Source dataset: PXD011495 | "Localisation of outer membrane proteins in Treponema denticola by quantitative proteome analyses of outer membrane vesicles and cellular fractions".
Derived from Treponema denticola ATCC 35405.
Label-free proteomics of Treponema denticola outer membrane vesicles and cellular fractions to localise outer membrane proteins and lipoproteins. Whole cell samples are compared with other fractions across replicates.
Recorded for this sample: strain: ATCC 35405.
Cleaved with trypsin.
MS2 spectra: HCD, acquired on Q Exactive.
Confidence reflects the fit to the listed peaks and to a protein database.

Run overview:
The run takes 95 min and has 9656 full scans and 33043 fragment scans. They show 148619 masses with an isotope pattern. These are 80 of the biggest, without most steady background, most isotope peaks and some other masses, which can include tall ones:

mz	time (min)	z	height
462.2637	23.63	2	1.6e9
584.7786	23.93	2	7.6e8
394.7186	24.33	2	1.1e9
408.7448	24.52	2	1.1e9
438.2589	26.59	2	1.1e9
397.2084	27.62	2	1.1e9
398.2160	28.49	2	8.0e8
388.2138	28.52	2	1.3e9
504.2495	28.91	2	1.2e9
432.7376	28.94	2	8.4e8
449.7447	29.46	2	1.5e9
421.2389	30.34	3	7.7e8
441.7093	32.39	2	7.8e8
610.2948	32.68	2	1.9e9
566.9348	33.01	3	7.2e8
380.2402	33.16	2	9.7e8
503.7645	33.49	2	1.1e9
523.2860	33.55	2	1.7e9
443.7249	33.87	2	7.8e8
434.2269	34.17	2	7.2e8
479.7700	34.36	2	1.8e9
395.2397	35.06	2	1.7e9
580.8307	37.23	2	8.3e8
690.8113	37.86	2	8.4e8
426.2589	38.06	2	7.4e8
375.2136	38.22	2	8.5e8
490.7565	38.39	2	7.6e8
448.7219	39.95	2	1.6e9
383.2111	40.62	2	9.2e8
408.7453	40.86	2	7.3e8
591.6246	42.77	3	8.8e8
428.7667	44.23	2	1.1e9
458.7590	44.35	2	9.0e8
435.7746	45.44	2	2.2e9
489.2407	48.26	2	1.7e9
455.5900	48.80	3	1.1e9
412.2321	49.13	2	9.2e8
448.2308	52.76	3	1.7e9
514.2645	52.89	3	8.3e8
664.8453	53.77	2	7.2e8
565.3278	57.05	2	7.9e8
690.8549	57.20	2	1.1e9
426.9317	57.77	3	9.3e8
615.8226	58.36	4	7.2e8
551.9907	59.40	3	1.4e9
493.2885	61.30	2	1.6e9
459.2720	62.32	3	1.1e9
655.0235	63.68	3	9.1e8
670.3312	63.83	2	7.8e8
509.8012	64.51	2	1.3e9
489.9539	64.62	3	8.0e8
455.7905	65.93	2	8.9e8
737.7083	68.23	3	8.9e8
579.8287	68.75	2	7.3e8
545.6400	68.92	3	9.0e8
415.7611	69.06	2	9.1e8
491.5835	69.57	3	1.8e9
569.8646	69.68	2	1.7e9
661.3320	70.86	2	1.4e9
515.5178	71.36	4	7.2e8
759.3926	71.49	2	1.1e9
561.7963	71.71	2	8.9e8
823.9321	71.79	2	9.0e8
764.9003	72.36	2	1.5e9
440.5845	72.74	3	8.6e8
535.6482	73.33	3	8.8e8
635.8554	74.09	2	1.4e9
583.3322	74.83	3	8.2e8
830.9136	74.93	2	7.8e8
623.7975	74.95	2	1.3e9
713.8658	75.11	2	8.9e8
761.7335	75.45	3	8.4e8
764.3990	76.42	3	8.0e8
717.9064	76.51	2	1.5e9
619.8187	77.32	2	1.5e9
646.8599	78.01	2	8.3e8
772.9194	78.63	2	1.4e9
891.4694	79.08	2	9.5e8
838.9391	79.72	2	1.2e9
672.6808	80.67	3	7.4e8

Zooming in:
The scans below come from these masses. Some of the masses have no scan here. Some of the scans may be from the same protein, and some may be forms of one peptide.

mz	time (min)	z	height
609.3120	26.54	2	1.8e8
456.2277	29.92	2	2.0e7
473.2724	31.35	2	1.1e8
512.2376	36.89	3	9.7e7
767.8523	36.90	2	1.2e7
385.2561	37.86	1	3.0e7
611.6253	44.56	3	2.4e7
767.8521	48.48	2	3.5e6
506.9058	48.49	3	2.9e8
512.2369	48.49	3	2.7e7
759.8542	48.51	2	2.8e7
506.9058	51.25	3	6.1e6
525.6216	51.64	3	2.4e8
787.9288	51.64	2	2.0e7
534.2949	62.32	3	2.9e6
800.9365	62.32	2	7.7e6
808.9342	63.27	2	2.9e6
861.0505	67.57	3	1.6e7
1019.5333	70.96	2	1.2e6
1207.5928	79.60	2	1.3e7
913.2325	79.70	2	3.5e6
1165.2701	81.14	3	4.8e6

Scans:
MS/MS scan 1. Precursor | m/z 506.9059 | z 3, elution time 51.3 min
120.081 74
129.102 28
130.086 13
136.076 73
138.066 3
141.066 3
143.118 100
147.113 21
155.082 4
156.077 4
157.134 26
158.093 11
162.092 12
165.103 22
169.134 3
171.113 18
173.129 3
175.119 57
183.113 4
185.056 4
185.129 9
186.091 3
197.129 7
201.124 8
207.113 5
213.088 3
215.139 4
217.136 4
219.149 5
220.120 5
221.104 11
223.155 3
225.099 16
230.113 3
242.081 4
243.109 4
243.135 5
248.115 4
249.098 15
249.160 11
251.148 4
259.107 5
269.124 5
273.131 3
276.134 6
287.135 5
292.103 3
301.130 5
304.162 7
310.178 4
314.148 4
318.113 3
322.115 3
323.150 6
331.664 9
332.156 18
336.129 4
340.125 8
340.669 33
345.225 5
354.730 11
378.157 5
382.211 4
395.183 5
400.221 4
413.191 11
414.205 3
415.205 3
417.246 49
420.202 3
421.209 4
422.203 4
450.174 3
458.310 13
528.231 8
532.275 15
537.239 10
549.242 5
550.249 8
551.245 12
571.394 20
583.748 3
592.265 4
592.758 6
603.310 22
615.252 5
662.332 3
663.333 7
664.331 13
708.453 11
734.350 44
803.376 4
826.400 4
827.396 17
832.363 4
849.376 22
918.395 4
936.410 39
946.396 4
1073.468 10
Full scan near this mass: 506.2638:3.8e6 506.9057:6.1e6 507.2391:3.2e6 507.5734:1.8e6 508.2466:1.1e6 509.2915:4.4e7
Suggested sequence: AVFQHSDMADLER (99%)
Source protein: 8-amino-7-oxononanoate synthase (TDE_2194, Q73KM3)
Peaks accounted for: 175.12 = y1, 304.16 = y2, 417.25 = y3, 532.28 = y4, 603.31 = y5, 734.35 = y6, 849.38 = y7, 936.41 = y8, 1073.47 = y9, 537.24 = y9²⁺, 171.11 = b2, 158.09 = y1-NH3, 287.14 = y2-NH3, 400.22 = y3-NH3, 918.40 = y8-H2O, 528.23 = y9-H2O²⁺, 592.27 = y10-H2O²⁺, 592.76 = y10-NH3²⁺, 143.12 = a2, 215.14 = int. LE-CO, 225.10 = int. HS, 243.14 = int. LE, 276.13 = int. FQ, 318.11 = int. DMA, 322.12 = int. HSD-H2O, 340.13 = int. HSD, 413.19 = int. FQH, 120.08 = imm(F)

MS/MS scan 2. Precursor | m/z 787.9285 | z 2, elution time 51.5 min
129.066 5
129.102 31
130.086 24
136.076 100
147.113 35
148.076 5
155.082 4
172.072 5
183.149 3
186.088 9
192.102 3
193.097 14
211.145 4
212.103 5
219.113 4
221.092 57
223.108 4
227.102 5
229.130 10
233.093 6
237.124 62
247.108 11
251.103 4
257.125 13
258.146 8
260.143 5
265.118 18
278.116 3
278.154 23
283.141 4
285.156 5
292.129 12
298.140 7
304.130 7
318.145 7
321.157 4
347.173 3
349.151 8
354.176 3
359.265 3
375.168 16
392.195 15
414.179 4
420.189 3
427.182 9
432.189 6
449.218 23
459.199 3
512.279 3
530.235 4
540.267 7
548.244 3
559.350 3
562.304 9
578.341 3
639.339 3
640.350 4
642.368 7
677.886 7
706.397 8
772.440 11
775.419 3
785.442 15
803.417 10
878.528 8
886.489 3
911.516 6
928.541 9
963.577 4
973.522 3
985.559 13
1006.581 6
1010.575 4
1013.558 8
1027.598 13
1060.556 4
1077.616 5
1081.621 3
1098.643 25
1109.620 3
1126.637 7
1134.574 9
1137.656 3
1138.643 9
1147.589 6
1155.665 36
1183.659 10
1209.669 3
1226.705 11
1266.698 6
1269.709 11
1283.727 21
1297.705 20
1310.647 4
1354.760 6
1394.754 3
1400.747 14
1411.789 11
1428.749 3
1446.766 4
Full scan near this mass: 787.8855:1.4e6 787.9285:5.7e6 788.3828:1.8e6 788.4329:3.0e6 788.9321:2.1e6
Suggested sequence: YGAGAGAVRPIIGNMK (99%)
Source protein: 8-amino-7-oxononanoate synthase (TDE_2194, Q73KM3)
Peaks accounted for: 147.11 = y1, 278.15 = y2, 392.20 = y3, 449.22 = y4, 562.30 = y5, 772.44 = y7, 928.54 = y8, 1098.64 = y10, 1155.67 = y11, 578.34 = y11²⁺, 1226.71 = y12, 1283.73 = y13, 642.37 = y13²⁺, 1354.76 = y14, 677.89 = y14²⁺, 1411.79 = y15, 706.40 = y15²⁺, 221.09 = b2, 292.13 = b3, 349.15 = b4, 420.19 = b5, 548.24 = b7, 803.42 = b9, 1013.56 = b11, 1126.64 = b12, 1183.66 = b13, 1297.71 = b14, 1428.75 = b15, 129.10 = y1-H2O, 130.09 = y1-NH3, 260.14 = y2-H2O, 375.17 = y3-NH3, 432.19 = y4-NH3, 911.52 = y8-NH3, 1010.58 = y9-NH3, 1081.62 = y10-NH3, 1138.64 = y11-NH3, 1209.67 = y12-NH3, 1266.70 = y13-NH3, 1394.75 = y15-NH3, 459.20 = b6-H2O, 530.24 = b7-H2O, 1109.62 = b12-NH3, 640.35 = b14-H2O²⁺, 193.10 = a2, 321.16 = a4, 775.42 = a9, 985.56 = a11, 1269.71 = a14, 1400.75 = a15, 129.07 = int. GA, 172.07 = int. GN, 183.15 = int. PI-CO, 186.09 = int. GAG, 211.15 = int. PI, 257.13 = int. GAGA, 285.16 = int. IGN, 136.08 = imm(Y)

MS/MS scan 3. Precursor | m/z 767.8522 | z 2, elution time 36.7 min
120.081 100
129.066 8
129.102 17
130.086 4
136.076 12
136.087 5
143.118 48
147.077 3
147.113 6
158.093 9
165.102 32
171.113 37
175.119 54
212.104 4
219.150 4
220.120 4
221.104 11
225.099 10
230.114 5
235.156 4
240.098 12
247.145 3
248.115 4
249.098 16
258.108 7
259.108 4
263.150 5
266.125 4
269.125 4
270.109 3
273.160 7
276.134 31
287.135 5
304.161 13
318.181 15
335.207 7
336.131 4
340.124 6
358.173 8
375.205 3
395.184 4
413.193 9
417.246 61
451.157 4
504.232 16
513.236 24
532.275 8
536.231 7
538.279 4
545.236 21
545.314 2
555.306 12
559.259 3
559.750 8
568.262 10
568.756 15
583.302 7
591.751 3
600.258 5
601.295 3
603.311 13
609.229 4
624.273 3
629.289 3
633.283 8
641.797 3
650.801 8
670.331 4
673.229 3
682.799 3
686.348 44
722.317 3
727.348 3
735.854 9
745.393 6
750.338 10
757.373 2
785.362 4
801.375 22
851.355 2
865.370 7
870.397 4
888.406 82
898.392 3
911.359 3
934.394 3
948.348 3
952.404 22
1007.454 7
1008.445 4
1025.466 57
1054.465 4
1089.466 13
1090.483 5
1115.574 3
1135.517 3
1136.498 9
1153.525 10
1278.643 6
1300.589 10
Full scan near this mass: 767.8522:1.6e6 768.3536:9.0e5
Compared with scan 1, the neutral mass is about 15.99 Da heavier. Shared peaks include scan 1's b2, y1, y2, y3, y4 and y5. Shifted by that mass, divided by the ion's charge: that scan's y7 to 865.37, y8 to 952.40, y9 to 1089.47, y9²⁺ to 545.24.
Suggested sequence: AVFQHSDM(+15.99)ADLER (99%)
Source protein: 8-amino-7-oxononanoate synthase (TDE_2194, Q73KM3)
Peaks accounted for: 175.12 = y1, 304.16 = y2, 417.25 = y3, 532.28 = y4, 603.31 = y5, 865.37 = y7, 952.40 = y8, 1089.47 = y9, 545.24 = y9²⁺, 682.80 = y11²⁺, 171.11 = b2, 318.18 = b3, 583.30 = b5, 670.33 = b6, 785.36 = b7, 158.09 = y1-NH3, 287.14 = y2-NH3, 686.35 = y6-CH4SO, 801.38 = y7-CH4SO, 888.41 = y8-CH4SO, 934.39 = y8-H2O, 1025.47 = y9-CH4SO, 513.24 = y9-CH4SO²⁺, 536.23 = y9-H2O²⁺, 1153.53 = y10-CH4SO, 600.26 = y10-H2O²⁺, 1300.59 = y11-CH4SO, 650.80 = y11-CH4SO²⁺, 1054.47 = b10-CH4SO, 143.12 = a2, 555.31 = a5, 735.85 = precursor-CH4SO²⁺, 340.12 = int. HSD, 375.21 = int. VFQ, 413.19 = int. FQH, 120.08 = imm(F)

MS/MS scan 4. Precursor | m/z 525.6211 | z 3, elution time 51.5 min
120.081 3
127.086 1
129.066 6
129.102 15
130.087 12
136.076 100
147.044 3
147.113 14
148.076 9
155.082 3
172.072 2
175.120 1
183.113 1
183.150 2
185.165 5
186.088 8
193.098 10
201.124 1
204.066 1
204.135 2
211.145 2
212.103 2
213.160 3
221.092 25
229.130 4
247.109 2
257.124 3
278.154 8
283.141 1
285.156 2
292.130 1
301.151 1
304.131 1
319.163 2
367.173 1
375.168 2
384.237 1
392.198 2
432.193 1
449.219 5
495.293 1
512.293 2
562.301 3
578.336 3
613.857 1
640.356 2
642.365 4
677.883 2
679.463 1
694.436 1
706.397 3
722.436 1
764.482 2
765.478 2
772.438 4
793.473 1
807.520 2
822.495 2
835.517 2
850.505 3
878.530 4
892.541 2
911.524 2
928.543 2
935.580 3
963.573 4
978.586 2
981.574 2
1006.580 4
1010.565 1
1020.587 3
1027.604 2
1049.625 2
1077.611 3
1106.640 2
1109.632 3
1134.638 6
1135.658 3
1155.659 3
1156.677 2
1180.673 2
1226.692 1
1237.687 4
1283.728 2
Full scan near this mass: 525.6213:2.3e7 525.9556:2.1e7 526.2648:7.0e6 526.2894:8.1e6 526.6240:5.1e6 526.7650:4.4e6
Same neutral mass as scan 2, in a different charge state and at about the same time. Recurring here: that scan's y8, y11, y11²⁺, y12, y13, y13²⁺, y14²⁺ and y15²⁺.
Suggested sequence: YGAGAGAVRPIIGNMK (99%)
Source protein: 8-amino-7-oxononanoate synthase (TDE_2194, Q73KM3)
Peaks accounted for: 147.11 = y1, 278.15 = y2, 392.20 = y3, 449.22 = y4, 562.30 = y5, 772.44 = y7, 928.54 = y8, 1027.60 = y9, 1155.66 = y11, 578.34 = y11²⁺, 1226.69 = y12, 613.86 = y12²⁺, 1283.73 = y13, 642.37 = y13²⁺, 677.88 = y14²⁺, 706.40 = y15²⁺, 221.09 = b2, 292.13 = b3, 129.10 = y1-H2O, 130.09 = y1-NH3, 375.17 = y3-NH3, 432.19 = y4-NH3, 911.52 = y8-NH3, 640.36 = b14-H2O²⁺, 193.10 = a2, 129.07 = int. GA, 172.07 = int. GN, 183.15 = int. PI-CO, 186.09 = int. GAG, 211.15 = int. PI, 257.12 = int. GAGA, 285.16 = int. IGN, 384.24 = int. GAVR, 495.29 = int. PIIGN, 136.08 = imm(Y)

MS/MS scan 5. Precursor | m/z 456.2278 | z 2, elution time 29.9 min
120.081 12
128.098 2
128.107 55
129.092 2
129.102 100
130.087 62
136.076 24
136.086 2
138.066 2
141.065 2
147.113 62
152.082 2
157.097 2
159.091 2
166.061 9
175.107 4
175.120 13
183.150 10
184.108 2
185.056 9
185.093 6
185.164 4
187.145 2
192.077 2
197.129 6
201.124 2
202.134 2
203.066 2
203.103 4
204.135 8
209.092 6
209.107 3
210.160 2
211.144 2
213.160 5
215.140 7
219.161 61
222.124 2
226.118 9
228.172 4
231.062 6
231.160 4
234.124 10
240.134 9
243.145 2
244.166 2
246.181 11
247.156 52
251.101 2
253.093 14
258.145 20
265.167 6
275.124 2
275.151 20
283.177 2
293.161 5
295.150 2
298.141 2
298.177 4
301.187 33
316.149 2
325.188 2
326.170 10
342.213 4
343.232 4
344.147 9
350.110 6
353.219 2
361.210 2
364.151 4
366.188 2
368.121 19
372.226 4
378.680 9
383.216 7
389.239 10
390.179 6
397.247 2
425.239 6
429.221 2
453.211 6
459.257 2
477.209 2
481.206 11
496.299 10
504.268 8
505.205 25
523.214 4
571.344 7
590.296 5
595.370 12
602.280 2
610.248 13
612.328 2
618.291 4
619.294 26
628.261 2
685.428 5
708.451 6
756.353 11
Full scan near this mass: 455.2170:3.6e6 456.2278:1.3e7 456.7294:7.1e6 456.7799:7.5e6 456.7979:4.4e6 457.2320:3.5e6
Suggested sequence: (+42.01)-IHDDLEK (80%); alternatively (+42.01)-LHDDLEK (5%)
The I/L forms fit the peaks equally well.
Source protein: 8-amino-7-oxononanoate synthase (TDE_2194, Q73KM3)
Peaks accounted for, taking the likeliest candidate: 147.11 = y1, 389.24 = y3, 504.27 = y4, 619.29 = y5, 756.35 = y6, 378.68 = y6²⁺, 293.16 = b2, 523.21 = b4, 129.10 = y1-H2O, 130.09 = y1-NH3, 258.15 = y2-H2O, 275.15 = b2-H2O, 390.18 = b3-H2O, 505.21 = b4-H2O, 618.29 = b5-H2O, 128.11 = a1, 265.17 = a2, 344.15 = int. DDL, 368.12 = int. HDD, 481.21 = int. HDDL

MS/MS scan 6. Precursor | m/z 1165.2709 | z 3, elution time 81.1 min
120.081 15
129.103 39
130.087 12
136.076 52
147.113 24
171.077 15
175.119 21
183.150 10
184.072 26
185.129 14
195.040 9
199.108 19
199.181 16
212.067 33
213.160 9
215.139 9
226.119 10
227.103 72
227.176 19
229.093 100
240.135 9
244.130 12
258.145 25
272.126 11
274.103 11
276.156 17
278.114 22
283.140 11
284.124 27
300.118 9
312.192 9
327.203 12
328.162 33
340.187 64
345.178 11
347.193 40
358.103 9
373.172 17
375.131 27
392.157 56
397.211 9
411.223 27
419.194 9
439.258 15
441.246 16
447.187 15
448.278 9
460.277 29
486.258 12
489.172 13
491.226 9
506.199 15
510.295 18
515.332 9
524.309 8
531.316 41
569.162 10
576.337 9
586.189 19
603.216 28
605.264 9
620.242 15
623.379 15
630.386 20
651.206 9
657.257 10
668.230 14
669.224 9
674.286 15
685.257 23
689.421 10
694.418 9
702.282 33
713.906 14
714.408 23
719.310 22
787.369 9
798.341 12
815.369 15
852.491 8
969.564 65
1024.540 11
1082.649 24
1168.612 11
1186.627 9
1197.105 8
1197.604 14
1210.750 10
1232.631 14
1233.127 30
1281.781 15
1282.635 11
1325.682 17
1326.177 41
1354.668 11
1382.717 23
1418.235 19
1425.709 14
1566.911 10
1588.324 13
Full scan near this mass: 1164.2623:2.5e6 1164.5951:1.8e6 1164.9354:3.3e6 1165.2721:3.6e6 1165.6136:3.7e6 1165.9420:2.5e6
Suggested sequence: NNYNNVLIITDGVFSM(+15.99)DGDIAKLPEIVALAEK via the M+1 peak (99%)
Source protein: 8-amino-7-oxononanoate synthase (TDE_2194, Q73KM3)
Peaks accounted for: 147.11 = y1, 276.16 = y2, 347.19 = y3, 460.28 = y4, 531.32 = y5, 630.39 = y6, 969.56 = y9, 1082.65 = y10, 1210.75 = y11, 1281.78 = y12, 1566.91 = y15, 229.09 = b2, 392.16 = b3, 506.20 = b4, 620.24 = b5, 719.31 = b6, 129.10 = y1-H2O, 130.09 = y1-NH3, 258.15 = y2-H2O, 689.42 = y13-NH3²⁺, 212.07 = b2-NH3, 375.13 = b3-NH3, 489.17 = b4-NH3, 603.22 = b5-NH3, 702.28 = b6-NH3, 815.37 = b7-NH3, 272.13 = int. DGV, 274.10 = int. TDG, 327.20 = int. NVL, 328.16 = int. NNV, 340.19 = int. LPE, 373.17 = int. TDGV, 419.19 = int. DGVF, 439.26 = int. PEIV, 441.25 = int. NNVL, 491.23 = int. YNNV, 510.30 = int. PEIVA, 623.38 = int. PEIVAL, 120.08 = imm(F), 136.08 = imm(Y)

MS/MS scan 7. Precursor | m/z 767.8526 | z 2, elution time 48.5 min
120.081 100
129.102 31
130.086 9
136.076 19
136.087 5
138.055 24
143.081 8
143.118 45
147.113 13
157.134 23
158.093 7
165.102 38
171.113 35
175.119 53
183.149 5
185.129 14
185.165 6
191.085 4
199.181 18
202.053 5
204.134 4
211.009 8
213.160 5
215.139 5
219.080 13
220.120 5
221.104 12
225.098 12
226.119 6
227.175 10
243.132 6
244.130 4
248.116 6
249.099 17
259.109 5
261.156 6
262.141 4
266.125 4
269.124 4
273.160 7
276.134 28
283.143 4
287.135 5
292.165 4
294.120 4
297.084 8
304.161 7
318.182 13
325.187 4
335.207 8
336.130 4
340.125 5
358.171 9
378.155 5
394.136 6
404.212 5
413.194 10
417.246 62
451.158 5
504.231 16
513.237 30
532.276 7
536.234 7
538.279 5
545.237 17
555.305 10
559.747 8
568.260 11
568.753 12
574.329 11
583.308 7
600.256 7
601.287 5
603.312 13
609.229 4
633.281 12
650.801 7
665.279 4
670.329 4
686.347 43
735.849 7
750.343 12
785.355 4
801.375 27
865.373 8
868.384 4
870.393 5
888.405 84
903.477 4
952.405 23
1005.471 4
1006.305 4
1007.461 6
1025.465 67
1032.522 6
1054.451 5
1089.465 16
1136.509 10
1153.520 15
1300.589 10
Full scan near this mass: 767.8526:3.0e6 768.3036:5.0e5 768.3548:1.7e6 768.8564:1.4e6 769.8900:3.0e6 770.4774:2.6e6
Same precursor as scan 3, but 12 min later. Shared peaks include scan 3's y2, y3, y4, y5, y7, y8, y9 and y9²⁺.
Suggested sequence: AVFQHSDM(+15.99)ADLER (99%)
Source protein: 8-amino-7-oxononanoate synthase (TDE_2194, Q73KM3)
Peaks accounted for: 175.12 = y1, 304.16 = y2, 417.25 = y3, 532.28 = y4, 603.31 = y5, 750.34 = y6, 865.37 = y7, 952.41 = y8, 1089.47 = y9, 545.24 = y9²⁺, 171.11 = b2, 318.18 = b3, 670.33 = b6, 785.36 = b7, 158.09 = y1-NH3, 287.14 = y2-NH3, 686.35 = y6-CH4SO, 801.38 = y7-CH4SO, 888.41 = y8-CH4SO, 1025.47 = y9-CH4SO, 513.24 = y9-CH4SO²⁺, 536.23 = y9-H2O²⁺, 1153.52 = y10-CH4SO, 600.26 = y10-H2O²⁺, 1300.59 = y11-CH4SO, 143.12 = a2, 735.85 = precursor-CH4SO²⁺, 340.13 = int. HSD, 413.19 = int. FQH, 120.08 = imm(F)

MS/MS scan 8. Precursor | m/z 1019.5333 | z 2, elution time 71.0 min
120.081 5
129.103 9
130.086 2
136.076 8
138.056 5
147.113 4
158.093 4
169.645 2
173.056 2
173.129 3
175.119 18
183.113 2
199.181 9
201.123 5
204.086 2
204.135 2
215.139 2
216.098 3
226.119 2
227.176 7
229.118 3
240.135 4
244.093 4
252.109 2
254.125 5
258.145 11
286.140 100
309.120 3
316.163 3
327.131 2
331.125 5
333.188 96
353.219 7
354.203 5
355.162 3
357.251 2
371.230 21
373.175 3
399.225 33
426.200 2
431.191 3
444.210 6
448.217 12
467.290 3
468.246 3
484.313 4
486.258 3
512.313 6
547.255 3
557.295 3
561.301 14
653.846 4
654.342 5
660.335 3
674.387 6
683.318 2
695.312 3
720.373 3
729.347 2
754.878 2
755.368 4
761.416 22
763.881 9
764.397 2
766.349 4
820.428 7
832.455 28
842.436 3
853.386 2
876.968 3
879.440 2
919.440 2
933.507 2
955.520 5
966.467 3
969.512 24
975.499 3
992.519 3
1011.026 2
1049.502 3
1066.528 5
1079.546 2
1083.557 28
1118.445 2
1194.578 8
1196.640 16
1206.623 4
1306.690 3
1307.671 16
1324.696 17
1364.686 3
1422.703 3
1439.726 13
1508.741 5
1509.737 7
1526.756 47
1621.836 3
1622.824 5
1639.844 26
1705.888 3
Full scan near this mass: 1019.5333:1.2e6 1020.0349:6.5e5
Suggested sequence: GDLIISDQLNHASIIDGTR (99%)
Source protein: 8-amino-7-oxononanoate synthase (TDE_2194, Q73KM3)
Peaks accounted for: 175.12 = y1, 333.19 = y3, 448.22 = y4, 561.30 = y5, 674.39 = y6, 761.42 = y7, 832.46 = y8, 969.51 = y9, 1083.56 = y10, 1196.64 = y11, 1324.70 = y12, 1439.73 = y13, 720.37 = y13²⁺, 1526.76 = y14, 763.88 = y14²⁺, 1639.84 = y15, 820.43 = y15²⁺, 876.97 = y16²⁺, 933.51 = y17²⁺, 173.06 = b2, 286.14 = b3, 399.23 = b4, 512.31 = b5, 842.44 = b8, 955.52 = b9, 1206.62 = b11, 1364.69 = b13, 1705.89 = b16, 158.09 = y1-NH3, 316.16 = y3-NH3, 431.19 = y4-NH3, 1066.53 = y10-NH3, 1306.69 = y12-H2O, 1307.67 = y12-NH3, 653.85 = y12-H2O²⁺, 654.34 = y12-NH3²⁺, 1422.70 = y13-NH3, 1508.74 = y14-H2O, 1509.74 = y14-NH3, 754.88 = y14-H2O²⁺, 755.37 = y14-NH3²⁺, 1621.84 = y15-H2O, 1622.82 = y15-NH3, 258.15 = a3, 371.23 = a4, 484.31 = a5, 1011.03 = precursor-NH3²⁺, 173.13 = int. IS-CO, 183.11 = int. IS-H2O, 199.18 = int. LI-CO, 201.12 = int. IS, 216.10 = int. DQ-CO, 227.18 = int. LI, 229.12 = int. DL, 244.09 = int. DQ, 252.11 = int. NH, 331.13 = int. SDQ, 444.21 = int. ISDQ

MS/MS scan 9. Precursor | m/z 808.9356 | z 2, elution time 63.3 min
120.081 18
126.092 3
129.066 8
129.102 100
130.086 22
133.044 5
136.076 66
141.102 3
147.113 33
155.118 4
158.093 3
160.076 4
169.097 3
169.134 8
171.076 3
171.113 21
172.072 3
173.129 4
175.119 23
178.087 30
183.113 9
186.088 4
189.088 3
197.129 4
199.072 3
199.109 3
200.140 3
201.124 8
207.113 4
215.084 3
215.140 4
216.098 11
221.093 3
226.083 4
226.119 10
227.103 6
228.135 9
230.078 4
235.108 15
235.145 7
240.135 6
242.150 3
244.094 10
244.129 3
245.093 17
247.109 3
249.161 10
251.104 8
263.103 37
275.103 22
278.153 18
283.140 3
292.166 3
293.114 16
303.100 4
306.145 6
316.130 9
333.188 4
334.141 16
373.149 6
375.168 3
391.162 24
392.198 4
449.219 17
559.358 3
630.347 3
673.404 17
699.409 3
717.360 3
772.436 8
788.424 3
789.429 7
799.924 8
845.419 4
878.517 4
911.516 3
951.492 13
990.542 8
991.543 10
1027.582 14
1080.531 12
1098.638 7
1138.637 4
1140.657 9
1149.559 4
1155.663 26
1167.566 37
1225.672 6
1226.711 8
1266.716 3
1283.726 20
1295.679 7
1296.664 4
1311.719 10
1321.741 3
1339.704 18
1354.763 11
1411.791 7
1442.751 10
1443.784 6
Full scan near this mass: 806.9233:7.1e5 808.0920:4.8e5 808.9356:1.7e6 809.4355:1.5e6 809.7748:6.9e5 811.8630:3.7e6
Against scan 2, this peptide measures about 42.01 Da heavier. Shared peaks include that scan's y4, y7, y10, y11, y12, y13, y14 and y15. Shifted by that mass: scan 2's b2 to 263.10, b3 to 334.14, b4 to 391.16, b9 to 845.42, b13 to 1225.67.
Suggested sequence: (+42.01)-YGAGAGAVRPIIGNMK (90%)
Source protein: 8-amino-7-oxononanoate synthase (TDE_2194, Q73KM3)
Peaks accounted for: 147.11 = y1, 278.15 = y2, 392.20 = y3, 449.22 = y4, 772.44 = y7, 1098.64 = y10, 1155.66 = y11, 1226.71 = y12, 1283.73 = y13, 1354.76 = y14, 1411.79 = y15, 263.10 = b2, 334.14 = b3, 391.16 = b4, 845.42 = b9, 1225.67 = b13, 1339.70 = b14, 129.10 = y1-H2O, 130.09 = y1-NH3, 375.17 = y3-NH3, 911.52 = y8-NH3, 1138.64 = y11-NH3, 1266.72 = y13-NH3, 245.09 = b2-H2O, 316.13 = b3-H2O, 373.15 = b4-H2O, 178.09 = a1, 235.11 = a2, 306.15 = a3, 1311.72 = a14, 799.92 = precursor-H2O²⁺, 129.07 = int. GA, 171.11 = int. AV, 172.07 = int. GN, 186.09 = int. GAG, 228.14 = int. GAV, 136.08 = imm(Y)

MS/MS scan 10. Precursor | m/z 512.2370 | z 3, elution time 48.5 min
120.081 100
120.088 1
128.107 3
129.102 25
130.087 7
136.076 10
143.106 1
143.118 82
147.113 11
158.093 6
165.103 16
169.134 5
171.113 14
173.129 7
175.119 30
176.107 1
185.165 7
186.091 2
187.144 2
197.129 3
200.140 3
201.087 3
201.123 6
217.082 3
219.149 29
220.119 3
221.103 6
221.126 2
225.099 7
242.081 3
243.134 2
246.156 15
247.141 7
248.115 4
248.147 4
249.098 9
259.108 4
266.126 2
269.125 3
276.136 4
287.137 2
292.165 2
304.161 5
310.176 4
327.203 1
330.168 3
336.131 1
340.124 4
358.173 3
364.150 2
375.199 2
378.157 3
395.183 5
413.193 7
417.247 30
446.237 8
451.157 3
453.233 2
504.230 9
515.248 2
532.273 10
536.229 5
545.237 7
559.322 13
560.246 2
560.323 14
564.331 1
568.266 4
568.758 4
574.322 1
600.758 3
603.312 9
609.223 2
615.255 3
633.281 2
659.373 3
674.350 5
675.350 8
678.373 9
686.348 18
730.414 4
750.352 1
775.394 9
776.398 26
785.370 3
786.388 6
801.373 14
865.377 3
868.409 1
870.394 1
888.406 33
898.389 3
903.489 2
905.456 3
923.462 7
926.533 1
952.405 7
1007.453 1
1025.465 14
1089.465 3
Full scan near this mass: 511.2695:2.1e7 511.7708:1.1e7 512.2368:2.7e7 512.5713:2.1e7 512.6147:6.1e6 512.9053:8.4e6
Same neutral mass as scan 3, in a different charge state, but 12 min later. Shared peaks include scan 3's y2, y3, y4, y5, y7, y8, y9 and y9²⁺.
Suggested sequence: AVFQHSDM(+15.99)ADLER (99%)
Source protein: 8-amino-7-oxononanoate synthase (TDE_2194, Q73KM3)
Peaks accounted for: 175.12 = y1, 304.16 = y2, 417.25 = y3, 532.27 = y4, 603.31 = y5, 750.35 = y6, 865.38 = y7, 952.41 = y8, 1089.47 = y9, 545.24 = y9²⁺, 171.11 = b2, 446.24 = b4, 158.09 = y1-NH3, 287.14 = y2-NH3, 515.25 = y4-NH3, 686.35 = y6-CH4SO, 801.37 = y7-CH4SO, 888.41 = y8-CH4SO, 1025.47 = y9-CH4SO, 536.23 = y9-H2O²⁺, 600.76 = y10-NH3²⁺, 143.12 = a2, 225.10 = int. HS, 243.13 = int. LE, 266.13 = int. QH, 276.14 = int. FQ, 340.12 = int. HSD, 413.19 = int. FQH, 120.08 = imm(F)

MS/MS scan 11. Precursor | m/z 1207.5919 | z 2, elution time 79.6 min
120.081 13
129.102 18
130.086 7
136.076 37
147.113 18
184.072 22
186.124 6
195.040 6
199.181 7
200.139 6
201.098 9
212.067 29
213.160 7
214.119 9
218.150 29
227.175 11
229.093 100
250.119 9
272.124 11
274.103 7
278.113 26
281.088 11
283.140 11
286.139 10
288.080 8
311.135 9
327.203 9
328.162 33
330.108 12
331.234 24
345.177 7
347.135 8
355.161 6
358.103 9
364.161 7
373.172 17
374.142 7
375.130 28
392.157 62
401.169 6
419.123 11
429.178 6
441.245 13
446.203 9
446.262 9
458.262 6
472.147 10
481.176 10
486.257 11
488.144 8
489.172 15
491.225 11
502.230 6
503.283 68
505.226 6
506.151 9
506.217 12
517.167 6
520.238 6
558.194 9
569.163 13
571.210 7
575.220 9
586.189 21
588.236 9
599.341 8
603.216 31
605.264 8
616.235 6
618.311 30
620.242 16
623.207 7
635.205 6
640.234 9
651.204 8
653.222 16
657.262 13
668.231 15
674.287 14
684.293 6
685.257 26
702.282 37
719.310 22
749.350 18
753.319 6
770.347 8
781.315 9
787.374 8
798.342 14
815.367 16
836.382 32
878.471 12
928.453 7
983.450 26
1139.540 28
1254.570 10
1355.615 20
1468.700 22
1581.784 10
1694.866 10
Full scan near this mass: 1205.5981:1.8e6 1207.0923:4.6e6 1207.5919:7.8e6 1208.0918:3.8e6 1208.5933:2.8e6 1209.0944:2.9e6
Suggested sequence: NNYNNVLIITDGVFSMDGDIAK via the M+1 peak (99%)
Source protein: 8-amino-7-oxononanoate synthase (TDE_2194, Q73KM3)
Peaks accounted for: 147.11 = y1, 218.15 = y2, 331.23 = y3, 446.26 = y4, 503.28 = y5, 618.31 = y6, 749.35 = y7, 836.38 = y8, 983.45 = y9, 1139.54 = y11, 1254.57 = y12, 1355.62 = y13, 1468.70 = y14, 1581.78 = y15, 1694.87 = y16, 229.09 = b2, 392.16 = b3, 620.24 = b5, 719.31 = b6, 129.10 = y1-H2O, 130.09 = y1-NH3, 200.14 = y2-H2O, 486.26 = y5-NH3, 212.07 = b2-NH3, 374.14 = b3-H2O, 375.13 = b3-NH3, 489.17 = b4-NH3, 603.22 = b5-NH3, 702.28 = b6-NH3, 815.37 = b7-NH3, 928.45 = b8-NH3, 201.10 = a2, 364.16 = a3, 186.12 = int. NV-CO, 199.18 = int. LI-CO, 213.16 = int. VL, 214.12 = int. NV, 227.18 = int. LI, 250.12 = int. NY-CO, 272.12 = int. DGV, 274.10 = int. TDG, 278.11 = int. NY, 286.14 = int. GDI, 327.20 = int. NVL, 328.16 = int. NNV, 373.17 = int. TDGV, 401.17 = int. DGDI, 419.12 = int. MDGD, 441.25 = int. NNVL, 481.18 = int. FSMD, 491.23 = int. YNNV, 120.08 = imm(F), 136.08 = imm(Y)

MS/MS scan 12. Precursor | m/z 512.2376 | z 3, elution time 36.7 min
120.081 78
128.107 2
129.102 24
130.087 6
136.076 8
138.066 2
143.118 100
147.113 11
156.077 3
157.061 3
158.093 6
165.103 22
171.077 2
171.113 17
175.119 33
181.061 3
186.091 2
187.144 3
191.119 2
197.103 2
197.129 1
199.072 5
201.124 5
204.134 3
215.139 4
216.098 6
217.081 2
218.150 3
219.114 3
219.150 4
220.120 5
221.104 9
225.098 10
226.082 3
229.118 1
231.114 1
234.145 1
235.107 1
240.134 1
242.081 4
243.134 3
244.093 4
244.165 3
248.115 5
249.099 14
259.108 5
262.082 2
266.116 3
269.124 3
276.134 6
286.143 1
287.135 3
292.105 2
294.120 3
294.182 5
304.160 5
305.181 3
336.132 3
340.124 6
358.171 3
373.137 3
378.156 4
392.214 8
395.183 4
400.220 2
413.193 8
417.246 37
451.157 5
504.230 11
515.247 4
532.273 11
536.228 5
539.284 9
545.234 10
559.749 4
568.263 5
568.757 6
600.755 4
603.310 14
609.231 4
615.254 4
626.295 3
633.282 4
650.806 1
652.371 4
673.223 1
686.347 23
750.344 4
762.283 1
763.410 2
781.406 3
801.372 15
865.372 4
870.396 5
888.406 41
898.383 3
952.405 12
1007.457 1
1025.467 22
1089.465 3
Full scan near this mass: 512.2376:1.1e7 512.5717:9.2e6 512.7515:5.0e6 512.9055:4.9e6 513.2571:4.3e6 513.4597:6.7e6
The same neutral mass as scan 7, at another charge, but 12 min earlier. Shared peaks include scan 7's y3, y4, y5, y6, y7, y8, y9 and y9²⁺.
Suggested sequence: AVFQHSDM(+15.99)ADLER (99%)
Source protein: 8-amino-7-oxononanoate synthase (TDE_2194, Q73KM3)
Peaks accounted for: 175.12 = y1, 304.16 = y2, 417.25 = y3, 532.27 = y4, 603.31 = y5, 750.34 = y6, 865.37 = y7, 952.41 = y8, 1089.47 = y9, 545.23 = y9²⁺, 171.11 = b2, 158.09 = y1-NH3, 287.14 = y2-NH3, 400.22 = y3-NH3, 515.25 = y4-NH3, 686.35 = y6-CH4SO, 801.37 = y7-CH4SO, 888.41 = y8-CH4SO, 1025.47 = y9-CH4SO, 536.23 = y9-H2O²⁺, 600.76 = y10-NH3²⁺, 143.12 = a2, 197.10 = int. HS-CO, 201.12 = int. DL-CO, 215.14 = int. LE-CO, 225.10 = int. HS, 229.12 = int. DL, 243.13 = int. LE, 276.13 = int. FQ, 340.12 = int. HSD, 413.19 = int. FQH, 120.08 = imm(F)

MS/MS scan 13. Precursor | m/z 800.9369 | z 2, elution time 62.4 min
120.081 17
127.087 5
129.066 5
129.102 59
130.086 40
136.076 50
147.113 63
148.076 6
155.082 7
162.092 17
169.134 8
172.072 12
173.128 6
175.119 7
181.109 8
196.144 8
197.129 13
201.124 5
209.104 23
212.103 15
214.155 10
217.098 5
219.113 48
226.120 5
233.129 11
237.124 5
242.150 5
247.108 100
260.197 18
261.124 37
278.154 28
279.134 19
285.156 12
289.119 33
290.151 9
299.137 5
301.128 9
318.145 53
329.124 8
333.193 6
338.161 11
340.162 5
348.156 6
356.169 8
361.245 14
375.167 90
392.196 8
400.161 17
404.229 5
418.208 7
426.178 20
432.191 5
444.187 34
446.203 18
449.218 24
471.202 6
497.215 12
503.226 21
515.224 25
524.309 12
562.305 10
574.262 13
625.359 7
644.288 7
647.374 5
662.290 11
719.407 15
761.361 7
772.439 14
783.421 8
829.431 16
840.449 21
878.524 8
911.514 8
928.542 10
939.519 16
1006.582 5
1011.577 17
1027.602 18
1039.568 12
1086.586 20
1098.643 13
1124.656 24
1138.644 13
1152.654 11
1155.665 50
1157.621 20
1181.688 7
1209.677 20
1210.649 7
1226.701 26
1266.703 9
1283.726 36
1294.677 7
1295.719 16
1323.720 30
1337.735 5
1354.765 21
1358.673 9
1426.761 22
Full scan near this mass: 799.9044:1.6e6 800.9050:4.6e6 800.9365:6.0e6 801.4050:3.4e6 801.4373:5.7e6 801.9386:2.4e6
Compared with scan 2, this peptide measures about 26.02 Da heavier. Shared peaks include that scan's y5, y7, y8, y10, y11, y12, y13 and y14. Moved by the same mass: that scan's b2 to 247.11, b3 to 318.15, b4 to 375.17, b5 to 446.20, b7 to 574.26.
Suggested sequence: (+26.02)-YGAGAGAVRPIIGNMK (90%)
Source protein: 8-amino-7-oxononanoate synthase (TDE_2194, Q73KM3)
Peaks accounted for: 147.11 = y1, 278.15 = y2, 392.20 = y3, 449.22 = y4, 562.31 = y5, 772.44 = y7, 928.54 = y8, 1027.60 = y9, 1098.64 = y10, 1155.67 = y11, 1226.70 = y12, 1283.73 = y13, 1354.77 = y14, 247.11 = b2, 318.15 = b3, 375.17 = b4, 446.20 = b5, 503.23 = b6, 574.26 = b7, 829.43 = b9, 1039.57 = b11, 1152.65 = b12, 1209.68 = b13, 1323.72 = b14, 129.10 = y1-H2O, 130.09 = y1-NH3, 261.12 = y2-NH3, 432.19 = y4-NH3, 911.51 = y8-NH3, 1138.64 = y11-NH3, 1266.70 = y13-NH3, 1337.74 = y14-NH3, 162.09 = a1, 219.11 = a2, 290.15 = a3, 418.21 = a5, 1011.58 = a11, 1124.66 = a12, 1181.69 = a13, 1295.72 = a14, 129.07 = int. GA, 172.07 = int. GN, 285.16 = int. IGN, 136.08 = imm(Y)

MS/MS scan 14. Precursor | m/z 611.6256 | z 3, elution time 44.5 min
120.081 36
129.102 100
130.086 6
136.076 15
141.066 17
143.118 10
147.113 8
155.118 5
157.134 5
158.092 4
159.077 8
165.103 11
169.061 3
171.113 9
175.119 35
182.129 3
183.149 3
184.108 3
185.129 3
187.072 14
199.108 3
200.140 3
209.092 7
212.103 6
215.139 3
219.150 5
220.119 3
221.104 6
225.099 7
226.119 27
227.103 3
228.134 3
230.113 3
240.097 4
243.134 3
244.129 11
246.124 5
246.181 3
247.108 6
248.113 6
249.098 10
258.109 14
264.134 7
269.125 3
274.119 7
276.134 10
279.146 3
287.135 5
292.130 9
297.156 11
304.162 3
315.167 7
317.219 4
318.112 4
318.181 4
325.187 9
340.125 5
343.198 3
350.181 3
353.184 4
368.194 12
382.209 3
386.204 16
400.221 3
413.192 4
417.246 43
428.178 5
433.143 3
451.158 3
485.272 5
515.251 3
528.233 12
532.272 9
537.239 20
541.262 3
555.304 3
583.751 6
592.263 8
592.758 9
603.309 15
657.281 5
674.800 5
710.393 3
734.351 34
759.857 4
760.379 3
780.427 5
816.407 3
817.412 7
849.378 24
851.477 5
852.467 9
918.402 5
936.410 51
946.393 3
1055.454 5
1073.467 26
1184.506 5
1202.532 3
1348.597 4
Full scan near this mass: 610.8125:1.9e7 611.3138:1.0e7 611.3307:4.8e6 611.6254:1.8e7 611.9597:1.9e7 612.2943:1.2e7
Against scan 1, this peptide measures about 314.16 Da heavier. The peaks in common include that scan's y3, y4, y5, y6, y7, y8, y9 and y9²⁺. Moved by the same mass: scan 1's b2 to 485.27 (b5 here).
Suggested sequence: ADKAVFQHSDMADLER (99%)
Source protein: 8-amino-7-oxononanoate synthase (TDE_2194, Q73KM3)
Peaks accounted for: 175.12 = y1, 304.16 = y2, 417.25 = y3, 532.27 = y4, 603.31 = y5, 734.35 = y6, 849.38 = y7, 936.41 = y8, 1073.47 = y9, 537.24 = y9²⁺, 1348.60 = y11, 674.80 = y11²⁺, 759.86 = y13²⁺, 187.07 = b2, 315.17 = b3, 386.20 = b4, 485.27 = b5, 158.09 = y1-NH3, 287.14 = y2-NH3, 400.22 = y3-NH3, 515.25 = y4-NH3, 918.40 = y8-H2O, 1055.45 = y9-H2O, 528.23 = y9-H2O²⁺, 1184.51 = y10-NH3, 592.26 = y10-H2O²⁺, 592.76 = y10-NH3²⁺, 169.06 = b2-H2O, 297.16 = b3-H2O, 368.19 = b4-H2O, 541.26 = b10-H2O²⁺, 159.08 = a2, 143.12 = int. AV-CO, 171.11 = int. AV, 200.14 = int. KA, 215.14 = int. LE-CO, 225.10 = int. HS, 243.13 = int. LE, 244.13 = int. DK, 276.13 = int. FQ, 318.11 = int. DMA, 318.18 = int. AVF, 340.13 = int. HSD, 413.19 = int. FQH, 433.14 = int. DMAD, 120.08 = imm(F)

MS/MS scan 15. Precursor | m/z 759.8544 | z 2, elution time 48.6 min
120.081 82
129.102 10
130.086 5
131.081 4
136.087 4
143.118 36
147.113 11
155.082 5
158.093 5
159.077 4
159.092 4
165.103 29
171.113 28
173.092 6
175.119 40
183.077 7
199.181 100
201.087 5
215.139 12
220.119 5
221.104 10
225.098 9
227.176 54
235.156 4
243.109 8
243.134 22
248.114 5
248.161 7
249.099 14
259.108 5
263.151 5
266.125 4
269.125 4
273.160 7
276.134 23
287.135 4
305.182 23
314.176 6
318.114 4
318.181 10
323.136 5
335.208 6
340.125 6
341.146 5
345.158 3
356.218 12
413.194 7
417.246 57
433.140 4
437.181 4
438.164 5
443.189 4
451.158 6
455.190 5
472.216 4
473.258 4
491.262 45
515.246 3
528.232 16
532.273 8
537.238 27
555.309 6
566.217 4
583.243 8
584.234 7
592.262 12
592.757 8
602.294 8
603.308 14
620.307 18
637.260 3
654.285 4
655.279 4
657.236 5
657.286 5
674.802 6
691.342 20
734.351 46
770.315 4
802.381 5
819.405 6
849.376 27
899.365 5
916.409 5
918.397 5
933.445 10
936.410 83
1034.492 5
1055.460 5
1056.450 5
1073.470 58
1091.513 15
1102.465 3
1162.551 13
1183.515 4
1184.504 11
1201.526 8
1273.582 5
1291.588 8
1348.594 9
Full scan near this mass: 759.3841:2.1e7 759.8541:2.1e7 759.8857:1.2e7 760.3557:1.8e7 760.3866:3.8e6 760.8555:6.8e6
Same neutral mass as scan 1, in a different charge state, but 3 min earlier. Shared peaks include scan 1's y3, y4, y5, y6, y7, y8, y9 and y9²⁺.
Suggested sequence: AVFQHSDMADLER (99%)
Source protein: 8-amino-7-oxononanoate synthase (TDE_2194, Q73KM3)
Peaks accounted for: 175.12 = y1, 417.25 = y3, 532.27 = y4, 603.31 = y5, 734.35 = y6, 849.38 = y7, 936.41 = y8, 1073.47 = y9, 537.24 = y9²⁺, 1201.53 = y10, 1348.59 = y11, 674.80 = y11²⁺, 171.11 = b2, 318.18 = b3, 1102.47 = b10, 158.09 = y1-NH3, 287.14 = y2-NH3, 515.25 = y4-NH3, 918.40 = y8-H2O, 1055.46 = y9-H2O, 1056.45 = y9-NH3, 528.23 = y9-H2O²⁺, 1183.52 = y10-H2O, 1184.50 = y10-NH3, 592.26 = y10-H2O²⁺, 592.76 = y10-NH3²⁺, 899.37 = b8-NH3, 143.12 = a2, 215.14 = int. LE-CO, 225.10 = int. HS, 243.13 = int. LE, 266.13 = int. QH, 276.13 = int. FQ, 318.11 = int. DMA, 340.13 = int. HSD, 413.19 = int. FQH, 433.14 = int. DMAD, 120.08 = imm(F)
Further peaks fit a co-eluting peptide: ILEAGTNQAEWGTK/2 at m/z 759.38, with 147.11 = y1, 227.18 = b2, 248.16 = y2, 305.18 = y3, 356.22 = b3, 491.26 = y4, 620.31 = y5, 691.34 = y6, 819.41 = y7, 933.45 = y8, 1034.49 = y9, 1091.51 = y10, 1162.55 = y11, 1291.59 = y12

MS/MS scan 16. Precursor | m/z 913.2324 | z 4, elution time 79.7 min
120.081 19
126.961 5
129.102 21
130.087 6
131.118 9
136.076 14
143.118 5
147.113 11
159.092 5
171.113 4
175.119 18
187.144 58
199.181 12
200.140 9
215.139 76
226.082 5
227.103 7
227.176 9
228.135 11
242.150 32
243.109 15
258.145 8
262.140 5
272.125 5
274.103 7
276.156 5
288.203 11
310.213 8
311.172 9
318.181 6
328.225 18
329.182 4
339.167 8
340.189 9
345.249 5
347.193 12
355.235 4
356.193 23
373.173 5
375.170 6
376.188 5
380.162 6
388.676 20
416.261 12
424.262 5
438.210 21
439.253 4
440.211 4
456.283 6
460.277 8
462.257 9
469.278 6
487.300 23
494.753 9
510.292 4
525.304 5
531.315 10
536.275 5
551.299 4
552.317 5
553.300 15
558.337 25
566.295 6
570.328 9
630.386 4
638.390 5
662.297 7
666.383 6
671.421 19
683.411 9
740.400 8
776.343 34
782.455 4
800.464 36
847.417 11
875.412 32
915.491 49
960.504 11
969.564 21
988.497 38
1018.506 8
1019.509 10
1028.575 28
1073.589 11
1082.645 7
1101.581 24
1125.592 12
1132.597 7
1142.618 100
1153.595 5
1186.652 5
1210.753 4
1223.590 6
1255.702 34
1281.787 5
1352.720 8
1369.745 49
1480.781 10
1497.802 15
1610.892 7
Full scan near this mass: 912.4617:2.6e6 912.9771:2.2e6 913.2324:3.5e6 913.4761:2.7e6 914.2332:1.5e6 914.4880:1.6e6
Suggested sequence: RNNYNNVLIITDGVFSM(+15.99)DGDIAKLPEIVALAEK via the M+1 peak (99%)
Source protein: 8-amino-7-oxononanoate synthase (TDE_2194, Q73KM3)
Peaks accounted for: 147.11 = y1, 276.16 = y2, 347.19 = y3, 460.28 = y4, 531.32 = y5, 630.39 = y6, 969.56 = y9, 1082.65 = y10, 1210.75 = y11, 1281.79 = y12, 740.40 = y21³⁺, 662.30 = b5, 776.34 = b6, 388.68 = b6²⁺, 875.41 = b7, 438.21 = b7²⁺, 988.50 = b8, 494.75 = b8²⁺, 1101.58 = b9, 551.30 = b9²⁺, 129.10 = y1-H2O, 130.09 = y1-NH3, 258.15 = y2-H2O, 329.18 = y3-H2O, 380.16 = b6-NH3²⁺, 847.42 = a7, 960.50 = a8, 1073.59 = a9, 272.13 = int. DGV, 274.10 = int. TDG, 310.21 = int. IIT-H2O, 328.23 = int. IIT, 340.19 = int. LPE, 355.24 = int. VALA, 373.17 = int. TDGV, 439.25 = int. PEIV, 510.29 = int. PEIVA, 120.08 = imm(F), 136.08 = imm(Y)

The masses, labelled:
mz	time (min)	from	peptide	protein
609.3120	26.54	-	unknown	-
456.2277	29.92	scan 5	(+42.01)-IHDDLEK (I or L uncertain)	TDE_2194
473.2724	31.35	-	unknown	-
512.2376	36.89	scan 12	AVFQHSDM(+15.99)ADLER	TDE_2194
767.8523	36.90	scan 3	AVFQHSDM(+15.99)ADLER	TDE_2194
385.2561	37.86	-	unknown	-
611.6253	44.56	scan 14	ADKAVFQHSDMADLER	TDE_2194
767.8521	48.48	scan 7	AVFQHSDM(+15.99)ADLER	TDE_2194
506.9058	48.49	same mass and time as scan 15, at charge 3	AVFQHSDMADLER	TDE_2194
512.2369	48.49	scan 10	AVFQHSDM(+15.99)ADLER	TDE_2194
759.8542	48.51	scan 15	AVFQHSDMADLER	TDE_2194
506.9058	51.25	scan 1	AVFQHSDMADLER	TDE_2194
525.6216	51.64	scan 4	YGAGAGAVRPIIGNMK	TDE_2194
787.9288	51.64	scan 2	YGAGAGAVRPIIGNMK	TDE_2194
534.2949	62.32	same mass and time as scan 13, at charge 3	(+26.02)-YGAGAGAVRPIIGNMK	TDE_2194
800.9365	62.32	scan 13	(+26.02)-YGAGAGAVRPIIGNMK	TDE_2194
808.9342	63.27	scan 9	(+42.01)-YGAGAGAVRPIIGNMK	TDE_2194
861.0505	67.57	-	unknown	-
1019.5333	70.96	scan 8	GDLIISDQLNHASIIDGTR	TDE_2194
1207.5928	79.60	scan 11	NNYNNVLIITDGVFSMDGDIAK via the M+1 peak	TDE_2194
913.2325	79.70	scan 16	RNNYNNVLIITDGVFSM(+15.99)DGDIAKLPEIVALAEK via the M+1 peak	TDE_2194
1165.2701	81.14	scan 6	NNYNNVLIITDGVFSM(+15.99)DGDIAKLPEIVALAEK via the M+1 peak	TDE_2194

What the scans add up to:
- Scans 1, 2, 3, 4, 5, 6, 7, 8, 9, 10, 11, 12, 13, 14, 15 and 16: 8 peptides of 8-amino-7-oxononanoate synthase (TDE_2194, Q73KM3). These scans cover residues 72-94, 126-144, 148-163 and 169-201 of its 395 residues.